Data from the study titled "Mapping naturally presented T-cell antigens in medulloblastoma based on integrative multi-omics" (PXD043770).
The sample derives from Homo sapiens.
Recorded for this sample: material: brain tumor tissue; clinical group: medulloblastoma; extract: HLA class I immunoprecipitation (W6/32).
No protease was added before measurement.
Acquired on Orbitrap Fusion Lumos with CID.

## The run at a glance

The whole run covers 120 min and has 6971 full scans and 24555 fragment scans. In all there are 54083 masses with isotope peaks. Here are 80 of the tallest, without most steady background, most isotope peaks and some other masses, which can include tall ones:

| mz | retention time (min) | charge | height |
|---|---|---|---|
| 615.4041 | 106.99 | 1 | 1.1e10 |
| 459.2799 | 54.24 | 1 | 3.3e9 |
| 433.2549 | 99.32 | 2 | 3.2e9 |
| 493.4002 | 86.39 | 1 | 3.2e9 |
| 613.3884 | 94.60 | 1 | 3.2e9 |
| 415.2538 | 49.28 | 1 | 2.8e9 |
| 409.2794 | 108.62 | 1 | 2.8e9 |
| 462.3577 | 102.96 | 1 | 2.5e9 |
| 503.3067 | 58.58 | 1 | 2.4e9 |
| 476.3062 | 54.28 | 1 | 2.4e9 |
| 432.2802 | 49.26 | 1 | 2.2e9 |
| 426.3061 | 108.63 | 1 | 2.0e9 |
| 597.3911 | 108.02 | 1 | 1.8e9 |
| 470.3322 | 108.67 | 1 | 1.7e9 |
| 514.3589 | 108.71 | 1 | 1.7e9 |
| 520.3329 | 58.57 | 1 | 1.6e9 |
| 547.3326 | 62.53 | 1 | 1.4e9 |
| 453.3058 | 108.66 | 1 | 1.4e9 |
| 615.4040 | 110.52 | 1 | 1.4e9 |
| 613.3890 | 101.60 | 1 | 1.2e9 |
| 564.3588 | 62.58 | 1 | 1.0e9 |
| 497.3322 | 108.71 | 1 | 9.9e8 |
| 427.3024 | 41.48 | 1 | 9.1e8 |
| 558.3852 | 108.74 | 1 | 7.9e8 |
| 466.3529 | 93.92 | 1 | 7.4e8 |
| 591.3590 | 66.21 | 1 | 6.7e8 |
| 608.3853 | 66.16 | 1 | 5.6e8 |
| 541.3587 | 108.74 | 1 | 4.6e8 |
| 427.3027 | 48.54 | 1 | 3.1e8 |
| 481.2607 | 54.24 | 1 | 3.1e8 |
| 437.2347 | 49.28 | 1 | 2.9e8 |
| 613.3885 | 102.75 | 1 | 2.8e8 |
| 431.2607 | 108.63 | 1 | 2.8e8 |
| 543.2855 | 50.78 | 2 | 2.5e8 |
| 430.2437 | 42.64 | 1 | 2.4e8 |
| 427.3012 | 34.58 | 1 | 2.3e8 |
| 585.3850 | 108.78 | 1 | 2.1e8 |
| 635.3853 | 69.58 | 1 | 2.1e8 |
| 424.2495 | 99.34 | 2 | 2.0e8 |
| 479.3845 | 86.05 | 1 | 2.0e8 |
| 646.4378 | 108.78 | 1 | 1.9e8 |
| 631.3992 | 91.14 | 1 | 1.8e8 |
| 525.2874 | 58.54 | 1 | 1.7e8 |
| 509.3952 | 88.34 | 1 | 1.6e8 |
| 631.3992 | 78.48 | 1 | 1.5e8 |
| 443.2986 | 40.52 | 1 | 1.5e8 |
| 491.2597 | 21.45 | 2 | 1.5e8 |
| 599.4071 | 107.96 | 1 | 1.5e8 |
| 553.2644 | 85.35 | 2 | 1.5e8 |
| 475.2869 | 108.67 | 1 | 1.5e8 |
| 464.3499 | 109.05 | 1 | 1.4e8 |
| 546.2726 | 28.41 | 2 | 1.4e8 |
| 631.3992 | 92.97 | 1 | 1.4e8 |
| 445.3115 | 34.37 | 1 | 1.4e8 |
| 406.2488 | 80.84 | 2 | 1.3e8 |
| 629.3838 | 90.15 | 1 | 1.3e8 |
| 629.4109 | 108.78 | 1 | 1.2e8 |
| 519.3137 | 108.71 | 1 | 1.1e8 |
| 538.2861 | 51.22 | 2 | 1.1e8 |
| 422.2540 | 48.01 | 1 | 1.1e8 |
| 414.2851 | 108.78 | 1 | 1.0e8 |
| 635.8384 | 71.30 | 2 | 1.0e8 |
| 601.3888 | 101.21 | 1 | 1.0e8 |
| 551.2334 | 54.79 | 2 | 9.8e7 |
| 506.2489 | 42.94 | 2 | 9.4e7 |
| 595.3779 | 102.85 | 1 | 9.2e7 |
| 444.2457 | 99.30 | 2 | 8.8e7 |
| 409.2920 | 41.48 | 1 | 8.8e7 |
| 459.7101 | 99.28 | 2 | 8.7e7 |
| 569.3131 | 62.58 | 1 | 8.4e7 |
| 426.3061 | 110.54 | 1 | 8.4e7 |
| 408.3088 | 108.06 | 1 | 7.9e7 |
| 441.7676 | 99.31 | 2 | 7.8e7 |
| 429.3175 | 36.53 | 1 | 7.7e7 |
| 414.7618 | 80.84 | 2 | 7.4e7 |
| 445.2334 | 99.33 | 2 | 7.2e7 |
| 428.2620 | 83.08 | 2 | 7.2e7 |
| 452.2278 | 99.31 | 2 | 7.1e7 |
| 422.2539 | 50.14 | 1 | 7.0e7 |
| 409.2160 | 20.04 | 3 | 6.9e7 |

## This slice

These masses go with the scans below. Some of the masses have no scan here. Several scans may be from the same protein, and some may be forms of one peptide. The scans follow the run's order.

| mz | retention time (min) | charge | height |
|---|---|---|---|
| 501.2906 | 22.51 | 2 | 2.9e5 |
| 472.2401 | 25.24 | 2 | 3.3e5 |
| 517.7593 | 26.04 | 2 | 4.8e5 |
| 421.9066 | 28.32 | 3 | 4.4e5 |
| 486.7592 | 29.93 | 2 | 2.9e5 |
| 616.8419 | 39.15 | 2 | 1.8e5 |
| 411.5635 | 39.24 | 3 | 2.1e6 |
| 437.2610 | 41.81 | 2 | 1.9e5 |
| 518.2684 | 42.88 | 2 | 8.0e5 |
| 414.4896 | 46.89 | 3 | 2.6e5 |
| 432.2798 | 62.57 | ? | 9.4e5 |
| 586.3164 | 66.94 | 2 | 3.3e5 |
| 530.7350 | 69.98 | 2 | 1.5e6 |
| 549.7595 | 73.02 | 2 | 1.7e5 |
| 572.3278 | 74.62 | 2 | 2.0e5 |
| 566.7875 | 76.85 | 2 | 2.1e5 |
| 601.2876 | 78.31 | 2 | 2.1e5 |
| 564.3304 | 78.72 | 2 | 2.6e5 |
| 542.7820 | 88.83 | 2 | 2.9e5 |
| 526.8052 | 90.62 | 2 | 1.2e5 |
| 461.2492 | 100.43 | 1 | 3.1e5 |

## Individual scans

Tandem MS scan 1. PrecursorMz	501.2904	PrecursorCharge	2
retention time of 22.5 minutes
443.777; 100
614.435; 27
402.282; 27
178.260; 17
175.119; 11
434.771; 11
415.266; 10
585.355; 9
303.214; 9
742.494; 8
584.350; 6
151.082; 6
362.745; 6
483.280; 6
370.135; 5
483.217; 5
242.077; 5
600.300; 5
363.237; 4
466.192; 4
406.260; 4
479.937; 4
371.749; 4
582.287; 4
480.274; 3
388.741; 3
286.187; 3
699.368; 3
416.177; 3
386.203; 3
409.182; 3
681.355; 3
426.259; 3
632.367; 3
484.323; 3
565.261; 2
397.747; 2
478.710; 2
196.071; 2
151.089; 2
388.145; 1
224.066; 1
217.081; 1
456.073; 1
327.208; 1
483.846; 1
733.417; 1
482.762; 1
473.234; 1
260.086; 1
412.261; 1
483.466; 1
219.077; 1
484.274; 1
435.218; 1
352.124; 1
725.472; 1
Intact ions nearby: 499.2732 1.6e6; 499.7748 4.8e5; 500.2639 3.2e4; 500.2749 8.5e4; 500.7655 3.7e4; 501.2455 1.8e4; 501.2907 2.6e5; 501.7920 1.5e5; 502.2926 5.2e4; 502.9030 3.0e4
Ranked matches:
  DGSQLVVKR, firm
From: Lysine-specific demethylase 4A (KDM4A, O75164)
Fragment assignments:
ion	m/z
y8++	443.777
y5+	614.435
y3+	402.282
y1+	175.119
y8-H2O++	434.771
y7++	415.266
y2+	303.214
y6+	742.494
b4-H2O+	370.135
b5-H2O+	483.217
b3-H2O+	242.077
b6+	600.300
y6-NH3++	363.237
y7-H2O++	406.260
y6++	371.749
b6-H2O+	582.287
y2-NH3+	286.187
b7+	699.368
internal GSQL	386.203
b7-H2O+	681.355
y4-NH3+	484.323
b4+	388.145
b3+	260.086
y6-NH3+	725.472

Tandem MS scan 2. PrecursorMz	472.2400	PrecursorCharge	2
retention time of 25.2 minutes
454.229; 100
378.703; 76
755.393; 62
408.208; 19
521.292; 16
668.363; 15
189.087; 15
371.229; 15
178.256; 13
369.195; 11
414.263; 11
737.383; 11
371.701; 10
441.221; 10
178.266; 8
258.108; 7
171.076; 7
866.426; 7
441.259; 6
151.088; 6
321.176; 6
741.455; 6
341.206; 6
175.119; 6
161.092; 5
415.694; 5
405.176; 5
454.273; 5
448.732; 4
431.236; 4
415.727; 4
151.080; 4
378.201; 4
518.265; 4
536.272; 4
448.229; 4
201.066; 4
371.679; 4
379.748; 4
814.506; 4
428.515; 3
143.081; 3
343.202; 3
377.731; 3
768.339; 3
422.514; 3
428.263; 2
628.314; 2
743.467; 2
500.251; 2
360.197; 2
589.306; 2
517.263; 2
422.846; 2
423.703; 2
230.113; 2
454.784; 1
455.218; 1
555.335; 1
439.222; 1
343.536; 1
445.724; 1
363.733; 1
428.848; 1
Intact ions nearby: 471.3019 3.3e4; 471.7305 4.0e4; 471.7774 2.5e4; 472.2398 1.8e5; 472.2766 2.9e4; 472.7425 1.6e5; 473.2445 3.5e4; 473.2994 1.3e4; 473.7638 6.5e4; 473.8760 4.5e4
Ranked matches:
  STSFISSSK, firm
From: E3 ubiquitin-protein ligase UBR1 (UBR1, Q8IWV7)
Fragment assignments:
ion	m/z
y7+	755.393
y4+	408.208
y5+	521.292
y6+	668.363
b2+	189.087
y7-H2O++	369.195
y7-H2O+	737.383
b3-H2O+	258.108
b2-H2O+	171.076
y3+	321.176
a2+	161.092
b4-H2O+	405.176
y7++	378.201
b5-H2O+	518.265
b5+	536.272

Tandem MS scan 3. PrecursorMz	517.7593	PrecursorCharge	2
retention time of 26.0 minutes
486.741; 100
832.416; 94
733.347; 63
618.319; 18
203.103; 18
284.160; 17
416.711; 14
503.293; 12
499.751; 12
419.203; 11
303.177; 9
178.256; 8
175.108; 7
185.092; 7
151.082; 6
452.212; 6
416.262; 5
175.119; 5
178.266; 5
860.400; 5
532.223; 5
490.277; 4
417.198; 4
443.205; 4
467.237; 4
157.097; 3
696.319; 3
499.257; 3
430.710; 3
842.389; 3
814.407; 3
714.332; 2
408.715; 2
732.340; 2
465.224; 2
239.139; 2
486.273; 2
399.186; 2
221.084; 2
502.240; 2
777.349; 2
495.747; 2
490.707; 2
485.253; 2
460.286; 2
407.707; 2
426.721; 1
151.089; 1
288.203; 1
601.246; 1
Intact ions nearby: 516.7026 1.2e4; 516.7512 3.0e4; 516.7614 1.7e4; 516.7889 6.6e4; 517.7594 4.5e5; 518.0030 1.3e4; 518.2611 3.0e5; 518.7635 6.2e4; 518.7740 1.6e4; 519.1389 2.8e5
Ranked matches:
  TTVDDSIQR, firm
From: Probable E3 ubiquitin-protein ligase HERC1 (HERC1, Q15751)
Fragment assignments:
ion	m/z
y7+	832.416
y6+	733.347
y5+	618.319
b2+	203.103
b3-H2O+	284.160
y7++	416.711
y4+	503.293
y2+	303.177
a2+	175.108
b2-H2O+	185.092
y3+	416.262
y1+	175.119
b8+	860.400
b5+	532.223
b4+	417.198
y8++	467.237
b8-H2O+	842.389
y7-H2O+	814.407
b7-H2O+	714.332
b7+	732.340
b4-H2O+	399.186
y7-H2O++	407.707
b6-H2O+	601.246

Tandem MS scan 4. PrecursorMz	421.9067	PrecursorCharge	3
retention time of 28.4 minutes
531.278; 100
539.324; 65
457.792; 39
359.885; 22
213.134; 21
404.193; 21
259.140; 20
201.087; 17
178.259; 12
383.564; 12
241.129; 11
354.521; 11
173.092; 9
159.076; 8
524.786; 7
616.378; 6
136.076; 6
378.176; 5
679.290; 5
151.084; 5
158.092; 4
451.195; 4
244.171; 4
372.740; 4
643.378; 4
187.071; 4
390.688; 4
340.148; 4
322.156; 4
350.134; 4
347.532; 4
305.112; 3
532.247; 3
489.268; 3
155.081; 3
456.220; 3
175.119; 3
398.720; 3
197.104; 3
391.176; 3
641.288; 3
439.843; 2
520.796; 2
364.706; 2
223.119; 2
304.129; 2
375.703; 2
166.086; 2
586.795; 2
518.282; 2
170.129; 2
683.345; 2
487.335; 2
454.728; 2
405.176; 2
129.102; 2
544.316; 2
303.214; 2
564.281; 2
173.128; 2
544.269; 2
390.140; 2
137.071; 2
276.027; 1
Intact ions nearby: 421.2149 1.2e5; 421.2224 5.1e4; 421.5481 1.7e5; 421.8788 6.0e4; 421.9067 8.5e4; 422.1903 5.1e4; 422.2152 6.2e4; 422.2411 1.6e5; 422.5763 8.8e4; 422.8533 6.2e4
Ranked matches:
  DAYAVKEAIKR, firm
From: Ubiquitin carboxyl-terminal hydrolase 24 (USP24, Q9UPU5)
Fragment assignments:
ion	m/z
y9++	539.324
y8++	457.792
y9+++	359.885
y10+++	383.564
a2+	159.076
y5+	616.378
imm Y	136.076
y1-NH3+	158.092
y4++	244.171
y6++	372.740
b2+	187.071
b3+	350.134
y1+	175.119
y4+	487.335
y2+	303.214

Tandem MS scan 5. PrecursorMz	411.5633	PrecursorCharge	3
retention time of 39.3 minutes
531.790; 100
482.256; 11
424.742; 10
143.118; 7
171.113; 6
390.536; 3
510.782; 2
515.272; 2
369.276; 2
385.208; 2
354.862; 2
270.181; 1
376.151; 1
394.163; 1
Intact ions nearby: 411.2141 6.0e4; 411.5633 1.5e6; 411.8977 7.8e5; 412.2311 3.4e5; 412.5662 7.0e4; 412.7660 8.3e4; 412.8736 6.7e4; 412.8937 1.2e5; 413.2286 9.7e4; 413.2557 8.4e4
Ranked matches:
  AVVDVRIGM[Oxidation]TR, good
From: Nucleolin (NCL, P19338)
Fragment assignments:
ion	m/z
y9++	531.790
y8++	482.256
y7++	424.742
a2+	143.118
b2+	171.113
b4+	385.208
y9+++	354.862
b3+	270.181

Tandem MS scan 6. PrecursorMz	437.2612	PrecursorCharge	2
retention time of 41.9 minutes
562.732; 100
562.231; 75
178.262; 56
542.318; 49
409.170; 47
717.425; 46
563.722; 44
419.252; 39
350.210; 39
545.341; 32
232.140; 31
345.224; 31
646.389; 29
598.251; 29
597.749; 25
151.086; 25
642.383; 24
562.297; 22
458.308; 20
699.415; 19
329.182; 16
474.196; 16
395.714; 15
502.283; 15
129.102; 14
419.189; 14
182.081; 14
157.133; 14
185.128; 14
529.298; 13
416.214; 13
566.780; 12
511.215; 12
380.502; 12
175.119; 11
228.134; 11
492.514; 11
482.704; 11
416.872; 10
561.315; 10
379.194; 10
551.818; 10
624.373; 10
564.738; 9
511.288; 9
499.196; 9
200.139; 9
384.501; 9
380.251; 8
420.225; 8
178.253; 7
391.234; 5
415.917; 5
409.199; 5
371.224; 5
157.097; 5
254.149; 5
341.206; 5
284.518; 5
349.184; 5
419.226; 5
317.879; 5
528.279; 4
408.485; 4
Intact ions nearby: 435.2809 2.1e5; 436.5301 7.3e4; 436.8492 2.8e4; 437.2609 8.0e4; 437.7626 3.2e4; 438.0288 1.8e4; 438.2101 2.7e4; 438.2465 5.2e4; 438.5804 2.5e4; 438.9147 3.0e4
Ranked matches:
  GVATSILGR, firm
From: Probable E3 ubiquitin-protein ligase HERC1 (HERC1, Q15751)
Fragment assignments:
ion	m/z
y7+	717.425
y7-H2O++	350.210
y5+	545.341
y2+	232.140
y3+	345.224
y6+	646.389
b7+	642.383
y4+	458.308
b4+	329.182
a2+	129.102
b6+	529.298
b5+	416.214
y1+	175.119
b3+	228.134
b7-H2O+	624.373
b6-H2O+	511.288
a3+	200.139
b2+	157.097

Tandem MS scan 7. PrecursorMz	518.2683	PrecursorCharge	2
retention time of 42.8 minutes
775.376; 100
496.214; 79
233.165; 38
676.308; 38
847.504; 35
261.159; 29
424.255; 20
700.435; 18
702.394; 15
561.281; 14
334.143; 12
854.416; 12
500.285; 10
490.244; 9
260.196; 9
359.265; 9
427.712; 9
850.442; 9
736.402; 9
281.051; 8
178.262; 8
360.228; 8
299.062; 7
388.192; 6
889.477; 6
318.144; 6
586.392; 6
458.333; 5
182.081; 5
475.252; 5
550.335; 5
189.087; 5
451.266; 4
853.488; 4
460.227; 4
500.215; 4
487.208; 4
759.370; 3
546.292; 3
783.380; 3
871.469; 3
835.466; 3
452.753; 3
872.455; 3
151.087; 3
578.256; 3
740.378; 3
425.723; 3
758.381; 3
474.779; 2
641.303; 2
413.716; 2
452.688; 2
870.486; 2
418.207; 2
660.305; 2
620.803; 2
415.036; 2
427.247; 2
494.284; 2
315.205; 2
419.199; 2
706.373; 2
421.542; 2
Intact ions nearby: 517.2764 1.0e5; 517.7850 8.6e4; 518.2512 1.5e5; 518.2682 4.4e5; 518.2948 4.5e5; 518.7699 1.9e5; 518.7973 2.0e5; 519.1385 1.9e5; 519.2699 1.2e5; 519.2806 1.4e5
Ranked matches:
  FIVDARPAM[Oxidation], firm
From: NSFL1 cofactor p47 (NSFL1C, Q9UNZ2)
Fragment assignments:
ion	m/z
y7+	775.376
a2+	233.165
y6+	676.308
b2+	261.159
b6+	702.394
y5+	561.281
y3+	334.143
y4+	490.244
b3+	360.228
y7++	388.192
b4+	475.252
b5+	546.292
b8+	870.486
Likely co-fragmented peptide: STFNQVVLK (2+, m/z 518.29): b2+ 189.087, y2+ 260.196, y3+ 359.265, y4+ 458.333, b5+ 578.256, y5+ 586.392, y6+ 700.435, y7+ 847.504, b8+ 889.477

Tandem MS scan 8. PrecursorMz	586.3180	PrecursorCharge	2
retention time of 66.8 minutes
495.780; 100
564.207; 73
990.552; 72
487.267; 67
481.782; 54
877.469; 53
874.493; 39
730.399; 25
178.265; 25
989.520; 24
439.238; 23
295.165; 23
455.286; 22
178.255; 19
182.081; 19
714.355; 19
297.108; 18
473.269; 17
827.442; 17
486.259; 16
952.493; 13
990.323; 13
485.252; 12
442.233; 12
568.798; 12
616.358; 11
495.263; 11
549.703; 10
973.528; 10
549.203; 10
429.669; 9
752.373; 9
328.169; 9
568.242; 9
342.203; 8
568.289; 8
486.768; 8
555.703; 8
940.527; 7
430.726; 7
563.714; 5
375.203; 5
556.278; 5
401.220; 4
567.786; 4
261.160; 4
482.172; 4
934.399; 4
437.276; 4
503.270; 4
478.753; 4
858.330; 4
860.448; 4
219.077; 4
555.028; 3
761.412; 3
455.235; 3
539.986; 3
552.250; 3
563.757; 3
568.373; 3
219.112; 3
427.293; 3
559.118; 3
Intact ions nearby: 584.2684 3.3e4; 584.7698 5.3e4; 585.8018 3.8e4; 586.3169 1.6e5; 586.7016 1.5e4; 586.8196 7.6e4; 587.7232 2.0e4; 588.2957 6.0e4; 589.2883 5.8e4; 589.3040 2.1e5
Ranked matches:
  AFQRLNFLY, firm
From: Ribonuclease P protein subunit p21 (RPP21, Q9H633)
Fragment assignments:
ion	m/z
b8++	495.780
b8+	990.552
b8-NH3++	487.267
b7+	877.469
b6+	730.399
b7++	439.238
y2+	295.165
y1+	182.081
y3+	442.233
b5+	616.358
b8-NH3+	973.528
b7-NH3++	430.726
internal LNF	375.203
y4+	556.278
internal FL	261.160
b4+	503.270
b7-NH3+	860.448
b2+	219.112
Likely co-fragmented peptide: MTILQTYFR (2+, m/z 586.81): y3+ 485.252, y5+ 714.355, y6+ 827.442, y7+ 940.527

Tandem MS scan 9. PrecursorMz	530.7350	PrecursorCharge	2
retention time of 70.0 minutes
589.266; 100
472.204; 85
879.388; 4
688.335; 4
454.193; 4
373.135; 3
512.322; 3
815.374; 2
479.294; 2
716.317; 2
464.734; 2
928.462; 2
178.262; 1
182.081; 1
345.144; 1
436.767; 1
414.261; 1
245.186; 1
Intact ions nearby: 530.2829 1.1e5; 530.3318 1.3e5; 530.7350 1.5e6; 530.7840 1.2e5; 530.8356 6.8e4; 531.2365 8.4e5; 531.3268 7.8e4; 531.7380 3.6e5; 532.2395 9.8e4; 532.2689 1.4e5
Ranked matches:
  GEADVPFYY, firm
From: ATP-dependent zinc metalloprotease YME1L1 (YME1L1, Q96TA2)
Fragment assignments:
ion	m/z
y4+	589.266
b5+	472.204
b8+	879.388
y5+	688.335
b5-H2O+	454.193
b4+	373.135
y1+	182.081
y2+	345.144

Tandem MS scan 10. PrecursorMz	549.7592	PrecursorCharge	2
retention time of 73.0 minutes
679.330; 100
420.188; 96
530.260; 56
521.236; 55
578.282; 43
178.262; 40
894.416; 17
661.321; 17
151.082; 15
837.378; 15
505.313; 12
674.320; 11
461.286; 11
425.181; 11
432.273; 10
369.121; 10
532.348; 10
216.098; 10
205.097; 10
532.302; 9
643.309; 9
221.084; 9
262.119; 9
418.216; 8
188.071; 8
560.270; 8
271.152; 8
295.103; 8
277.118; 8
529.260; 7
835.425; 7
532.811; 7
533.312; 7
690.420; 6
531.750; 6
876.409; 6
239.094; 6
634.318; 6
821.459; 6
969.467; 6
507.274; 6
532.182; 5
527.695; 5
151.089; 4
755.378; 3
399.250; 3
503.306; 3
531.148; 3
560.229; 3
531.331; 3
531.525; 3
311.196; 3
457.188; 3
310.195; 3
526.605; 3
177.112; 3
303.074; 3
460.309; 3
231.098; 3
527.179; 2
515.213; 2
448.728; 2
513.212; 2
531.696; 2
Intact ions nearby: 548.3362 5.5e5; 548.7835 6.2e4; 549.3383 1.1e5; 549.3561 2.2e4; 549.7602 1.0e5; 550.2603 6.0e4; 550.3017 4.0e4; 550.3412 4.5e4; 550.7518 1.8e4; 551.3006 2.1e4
Ranked matches:
  TESFLTSQW, firm
From: Sortilin (SORT1, Q99523)
Fragment assignments:
ion	m/z
b6+	679.330
y3+	420.188
y4+	521.236
b5+	578.282
b8+	894.416
b6-H2O+	661.321
internal SQ	216.098
y1+	205.097
b5-H2O+	560.270
b8-H2O+	876.409
y5+	634.318
b2+	231.098

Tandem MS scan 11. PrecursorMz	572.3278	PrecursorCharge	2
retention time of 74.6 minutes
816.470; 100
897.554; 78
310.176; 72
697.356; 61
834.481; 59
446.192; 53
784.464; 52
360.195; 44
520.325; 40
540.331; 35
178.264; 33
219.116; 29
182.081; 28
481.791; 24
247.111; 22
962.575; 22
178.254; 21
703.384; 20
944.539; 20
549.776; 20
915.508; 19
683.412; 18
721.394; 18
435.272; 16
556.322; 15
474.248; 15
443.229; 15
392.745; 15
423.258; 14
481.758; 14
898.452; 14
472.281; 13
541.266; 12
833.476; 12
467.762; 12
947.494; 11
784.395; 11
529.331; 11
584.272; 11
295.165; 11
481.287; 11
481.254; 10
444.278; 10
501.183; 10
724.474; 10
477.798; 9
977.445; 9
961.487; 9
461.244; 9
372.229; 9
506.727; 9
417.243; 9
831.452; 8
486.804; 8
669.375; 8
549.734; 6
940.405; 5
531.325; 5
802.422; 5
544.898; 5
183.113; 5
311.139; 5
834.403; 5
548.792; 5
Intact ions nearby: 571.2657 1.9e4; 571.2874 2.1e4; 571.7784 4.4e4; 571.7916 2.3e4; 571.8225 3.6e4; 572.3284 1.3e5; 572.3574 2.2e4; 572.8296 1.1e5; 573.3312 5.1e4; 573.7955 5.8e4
Ranked matches:
  M[Oxidation]VLTIFIKY, firm
From: E3 ubiquitin-protein ligase synoviolin (SYVN1, Q86TM6)
Fragment assignments:
ion	m/z
b7-H2O+	816.470
y2+	310.176
b7+	834.481
y6+	784.464
b3+	360.195
parent-CH4SO++	540.331
a2+	219.116
y1+	182.081
b8++	481.791
b2+	247.111
b8+	962.575
b6-H2O+	703.384
y5+	683.412
b6+	721.394
b4-H2O+	443.229
y3+	423.258
b4+	461.244
b2-CH4SO+	183.113

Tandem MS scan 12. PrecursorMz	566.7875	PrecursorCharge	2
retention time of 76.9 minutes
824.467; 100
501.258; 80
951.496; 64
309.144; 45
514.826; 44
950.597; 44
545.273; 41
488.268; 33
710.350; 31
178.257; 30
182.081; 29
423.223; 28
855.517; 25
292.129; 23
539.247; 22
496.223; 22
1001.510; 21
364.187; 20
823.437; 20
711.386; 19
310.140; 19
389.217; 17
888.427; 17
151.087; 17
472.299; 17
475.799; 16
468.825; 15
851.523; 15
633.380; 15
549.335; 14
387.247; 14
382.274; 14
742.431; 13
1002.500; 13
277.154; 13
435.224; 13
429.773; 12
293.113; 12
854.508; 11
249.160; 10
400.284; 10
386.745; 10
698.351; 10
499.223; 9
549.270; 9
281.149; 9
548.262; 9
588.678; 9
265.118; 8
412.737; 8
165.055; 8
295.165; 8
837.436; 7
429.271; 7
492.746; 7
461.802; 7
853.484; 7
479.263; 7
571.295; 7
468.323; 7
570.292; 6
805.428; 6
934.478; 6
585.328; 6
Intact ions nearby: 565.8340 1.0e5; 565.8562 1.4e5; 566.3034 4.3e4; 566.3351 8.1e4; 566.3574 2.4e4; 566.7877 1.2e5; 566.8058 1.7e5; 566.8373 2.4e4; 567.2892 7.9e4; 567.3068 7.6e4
Ranked matches:
  TYVAQFLQY, firm
From: Nesprin-2 (SYNE2, Q8WXH0)
Fragment assignments:
ion	m/z
b8+	951.496
b5-H2O+	545.273
b6+	710.350
y1+	182.081
y3+	423.223
y2-H2O+	292.129
b3+	364.187
b7+	823.437
y2+	310.140
internal QFL	389.217
b4+	435.224
y2-NH3+	293.113
y5+	698.351
b2+	265.118
y4+	570.292
b7-H2O+	805.428

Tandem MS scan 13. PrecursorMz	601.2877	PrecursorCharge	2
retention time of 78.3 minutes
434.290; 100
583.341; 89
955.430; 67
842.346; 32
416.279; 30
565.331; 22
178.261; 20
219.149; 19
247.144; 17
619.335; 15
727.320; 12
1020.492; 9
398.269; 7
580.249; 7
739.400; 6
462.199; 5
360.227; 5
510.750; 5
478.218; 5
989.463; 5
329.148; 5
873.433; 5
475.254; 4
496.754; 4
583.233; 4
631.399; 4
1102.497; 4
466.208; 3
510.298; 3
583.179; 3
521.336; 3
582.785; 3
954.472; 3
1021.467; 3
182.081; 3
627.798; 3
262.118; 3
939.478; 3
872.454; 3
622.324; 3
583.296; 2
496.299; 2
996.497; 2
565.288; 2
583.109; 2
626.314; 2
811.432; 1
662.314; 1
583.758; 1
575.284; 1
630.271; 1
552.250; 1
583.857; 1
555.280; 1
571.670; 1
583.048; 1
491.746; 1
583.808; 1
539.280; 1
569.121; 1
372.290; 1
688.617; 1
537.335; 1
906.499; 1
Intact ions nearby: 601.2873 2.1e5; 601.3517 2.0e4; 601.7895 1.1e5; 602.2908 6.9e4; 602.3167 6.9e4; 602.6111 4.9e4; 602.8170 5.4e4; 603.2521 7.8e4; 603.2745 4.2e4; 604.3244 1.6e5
Ranked matches:
  VFLDFNHFY, firm
From: PI-PLC X domain-containing protein 3 (PLCXD3, Q63HM9)
Fragment assignments:
ion	m/z
y7+	955.430
y6+	842.346
a2+	219.149
b2+	247.144
y5+	727.320
b8+	1020.492
y4+	580.249
b3+	360.227
b8++	510.750
y7++	478.218
y2+	329.148
b4+	475.254
y8+	1102.497
y3+	466.208
y1+	182.081
b5+	622.324

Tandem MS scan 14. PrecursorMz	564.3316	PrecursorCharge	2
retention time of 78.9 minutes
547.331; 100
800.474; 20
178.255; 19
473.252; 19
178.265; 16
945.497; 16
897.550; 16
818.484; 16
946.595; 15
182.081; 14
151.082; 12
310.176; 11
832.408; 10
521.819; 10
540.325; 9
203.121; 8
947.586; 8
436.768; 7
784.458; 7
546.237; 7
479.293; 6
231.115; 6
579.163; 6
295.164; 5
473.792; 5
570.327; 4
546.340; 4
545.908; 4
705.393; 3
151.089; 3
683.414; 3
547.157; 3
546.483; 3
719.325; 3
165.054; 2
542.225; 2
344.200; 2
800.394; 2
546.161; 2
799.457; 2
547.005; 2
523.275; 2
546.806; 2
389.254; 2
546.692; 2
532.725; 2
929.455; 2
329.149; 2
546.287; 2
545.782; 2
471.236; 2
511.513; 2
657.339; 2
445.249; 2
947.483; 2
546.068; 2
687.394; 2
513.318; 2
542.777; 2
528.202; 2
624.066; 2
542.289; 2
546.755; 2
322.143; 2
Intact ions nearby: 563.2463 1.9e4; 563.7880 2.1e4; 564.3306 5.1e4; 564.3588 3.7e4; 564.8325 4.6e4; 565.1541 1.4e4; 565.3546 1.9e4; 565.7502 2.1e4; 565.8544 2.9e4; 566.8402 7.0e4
Against scan 11, this peptide measures about 15.99 Da lighter. Recurring here: scan 11's y1+, y2+, y5+ and y6+. Shifted by that mass: scan 11's b2+ to 231.115, b3+ to 344.200, b4+ to 445.249, b6+ to 705.393, b7+ to 818.484.
Ranked matches:
  MVLTIFIKY, firm
From: E3 ubiquitin-protein ligase synoviolin (SYVN1, Q86TM6)
Fragment assignments:
ion	m/z
b7-H2O+	800.474
y7+	897.550
b7+	818.484
y1+	182.081
y2+	310.176
b5-H2O+	540.325
a2+	203.121
y6+	784.458
b2+	231.115
b8++	473.792
y4+	570.327
b6+	705.393
y5+	683.414
b3+	344.200
internal FIK	389.254
b4+	445.249
b6-H2O+	687.394

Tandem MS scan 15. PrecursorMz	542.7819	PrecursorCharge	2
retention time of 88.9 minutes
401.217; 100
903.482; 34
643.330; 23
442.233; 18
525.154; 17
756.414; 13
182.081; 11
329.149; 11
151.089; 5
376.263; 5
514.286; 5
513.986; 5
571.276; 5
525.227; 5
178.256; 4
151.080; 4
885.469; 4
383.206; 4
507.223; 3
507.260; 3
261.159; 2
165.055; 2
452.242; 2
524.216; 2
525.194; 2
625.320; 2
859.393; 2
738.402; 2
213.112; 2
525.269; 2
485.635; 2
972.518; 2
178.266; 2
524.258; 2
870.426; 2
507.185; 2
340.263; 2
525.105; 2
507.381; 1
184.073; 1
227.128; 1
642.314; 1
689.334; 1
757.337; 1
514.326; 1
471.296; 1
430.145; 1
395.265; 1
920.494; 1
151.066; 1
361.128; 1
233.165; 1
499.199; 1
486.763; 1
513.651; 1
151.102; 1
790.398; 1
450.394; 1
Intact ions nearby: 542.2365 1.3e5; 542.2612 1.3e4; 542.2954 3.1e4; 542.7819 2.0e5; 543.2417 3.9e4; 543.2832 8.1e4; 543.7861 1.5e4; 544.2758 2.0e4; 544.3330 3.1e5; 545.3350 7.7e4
Ranked matches:
  TLLDAELFY, firm
From: Rap guanine nucleotide exchange factor 1 (RAPGEF1, Q13905)
Fragment assignments:
ion	m/z
b8+	903.482
b6+	643.330
y3+	442.233
b7+	756.414
y1+	182.081
y2+	329.149
b5+	514.286
y4+	571.276
b8-H2O+	885.469
b6-H2O+	625.320
b7-H2O+	738.402
y7+	870.426
y5+	642.314
y6+	757.337

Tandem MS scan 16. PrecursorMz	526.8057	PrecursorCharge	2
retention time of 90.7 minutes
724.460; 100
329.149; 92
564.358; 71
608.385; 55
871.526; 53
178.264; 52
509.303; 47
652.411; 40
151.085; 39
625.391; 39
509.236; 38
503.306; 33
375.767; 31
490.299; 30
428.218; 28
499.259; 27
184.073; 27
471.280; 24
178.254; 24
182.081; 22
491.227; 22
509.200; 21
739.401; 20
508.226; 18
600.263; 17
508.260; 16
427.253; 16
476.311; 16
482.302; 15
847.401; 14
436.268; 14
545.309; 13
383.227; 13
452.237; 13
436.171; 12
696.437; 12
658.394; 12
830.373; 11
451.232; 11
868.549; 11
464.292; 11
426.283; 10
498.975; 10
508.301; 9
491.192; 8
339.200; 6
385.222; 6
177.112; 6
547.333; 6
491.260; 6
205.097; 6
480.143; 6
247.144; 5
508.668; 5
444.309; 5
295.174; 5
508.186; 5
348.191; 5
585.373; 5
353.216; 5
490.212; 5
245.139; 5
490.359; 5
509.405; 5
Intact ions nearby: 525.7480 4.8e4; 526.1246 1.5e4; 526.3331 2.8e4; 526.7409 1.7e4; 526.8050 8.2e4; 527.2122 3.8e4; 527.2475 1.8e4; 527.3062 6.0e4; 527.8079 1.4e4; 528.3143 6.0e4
Ranked matches:
  TVLPTLVFY, firm
From: Pogo transposable element with ZNF domain (POGZ, Q7Z3K3)
Fragment assignments:
ion	m/z
b7+	724.460
y2+	329.149
b8+	871.526
b6+	625.391
y3+	428.218
y1+	182.081
y6+	739.401

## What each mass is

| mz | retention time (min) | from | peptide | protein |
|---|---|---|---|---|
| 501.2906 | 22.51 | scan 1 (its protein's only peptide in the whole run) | DGSQLVVKR | KDM4A (rests on one peptide) |
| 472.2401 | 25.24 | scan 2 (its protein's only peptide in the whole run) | STSFISSSK | UBR1 (rests on one peptide) |
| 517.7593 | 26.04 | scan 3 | TTVDDSIQR | HERC1 |
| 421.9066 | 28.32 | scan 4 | DAYAVKEAIKR | USP24 |
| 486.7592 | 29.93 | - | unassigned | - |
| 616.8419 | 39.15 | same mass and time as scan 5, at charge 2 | AVVDVRIGM[Oxidation]TR | NCL |
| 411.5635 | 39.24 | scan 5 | AVVDVRIGM[Oxidation]TR | NCL |
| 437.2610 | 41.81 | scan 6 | GVATSILGR | HERC1 |
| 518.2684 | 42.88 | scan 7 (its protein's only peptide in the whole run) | FIVDARPAM[Oxidation] | NSFL1C (rests on one peptide) |
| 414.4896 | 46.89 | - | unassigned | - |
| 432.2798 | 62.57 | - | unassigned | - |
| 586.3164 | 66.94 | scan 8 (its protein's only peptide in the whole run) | AFQRLNFLY | RPP21 (rests on one peptide) |
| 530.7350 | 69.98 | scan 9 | GEADVPFYY | YME1L1 |
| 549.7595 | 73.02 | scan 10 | TESFLTSQW | SORT1 |
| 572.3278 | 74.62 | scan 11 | M[Oxidation]VLTIFIKY | SYVN1 |
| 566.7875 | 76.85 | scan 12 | TYVAQFLQY | SYNE2 |
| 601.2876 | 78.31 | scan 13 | VFLDFNHFY | PLCXD3 |
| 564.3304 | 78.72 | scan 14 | MVLTIFIKY | SYVN1 |
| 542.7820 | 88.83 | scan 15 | TLLDAELFY | RAPGEF1 |
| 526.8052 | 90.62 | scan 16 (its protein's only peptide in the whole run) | TVLPTLVFY | POGZ (rests on one peptide) |
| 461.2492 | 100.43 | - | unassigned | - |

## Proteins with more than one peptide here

- Scans 3 and 6: 2 peptides of Probable E3 ubiquitin-protein ligase HERC1 (HERC1, Q15751). These scans cover residues 809-817 and 3302-3310 of its 4861 residues.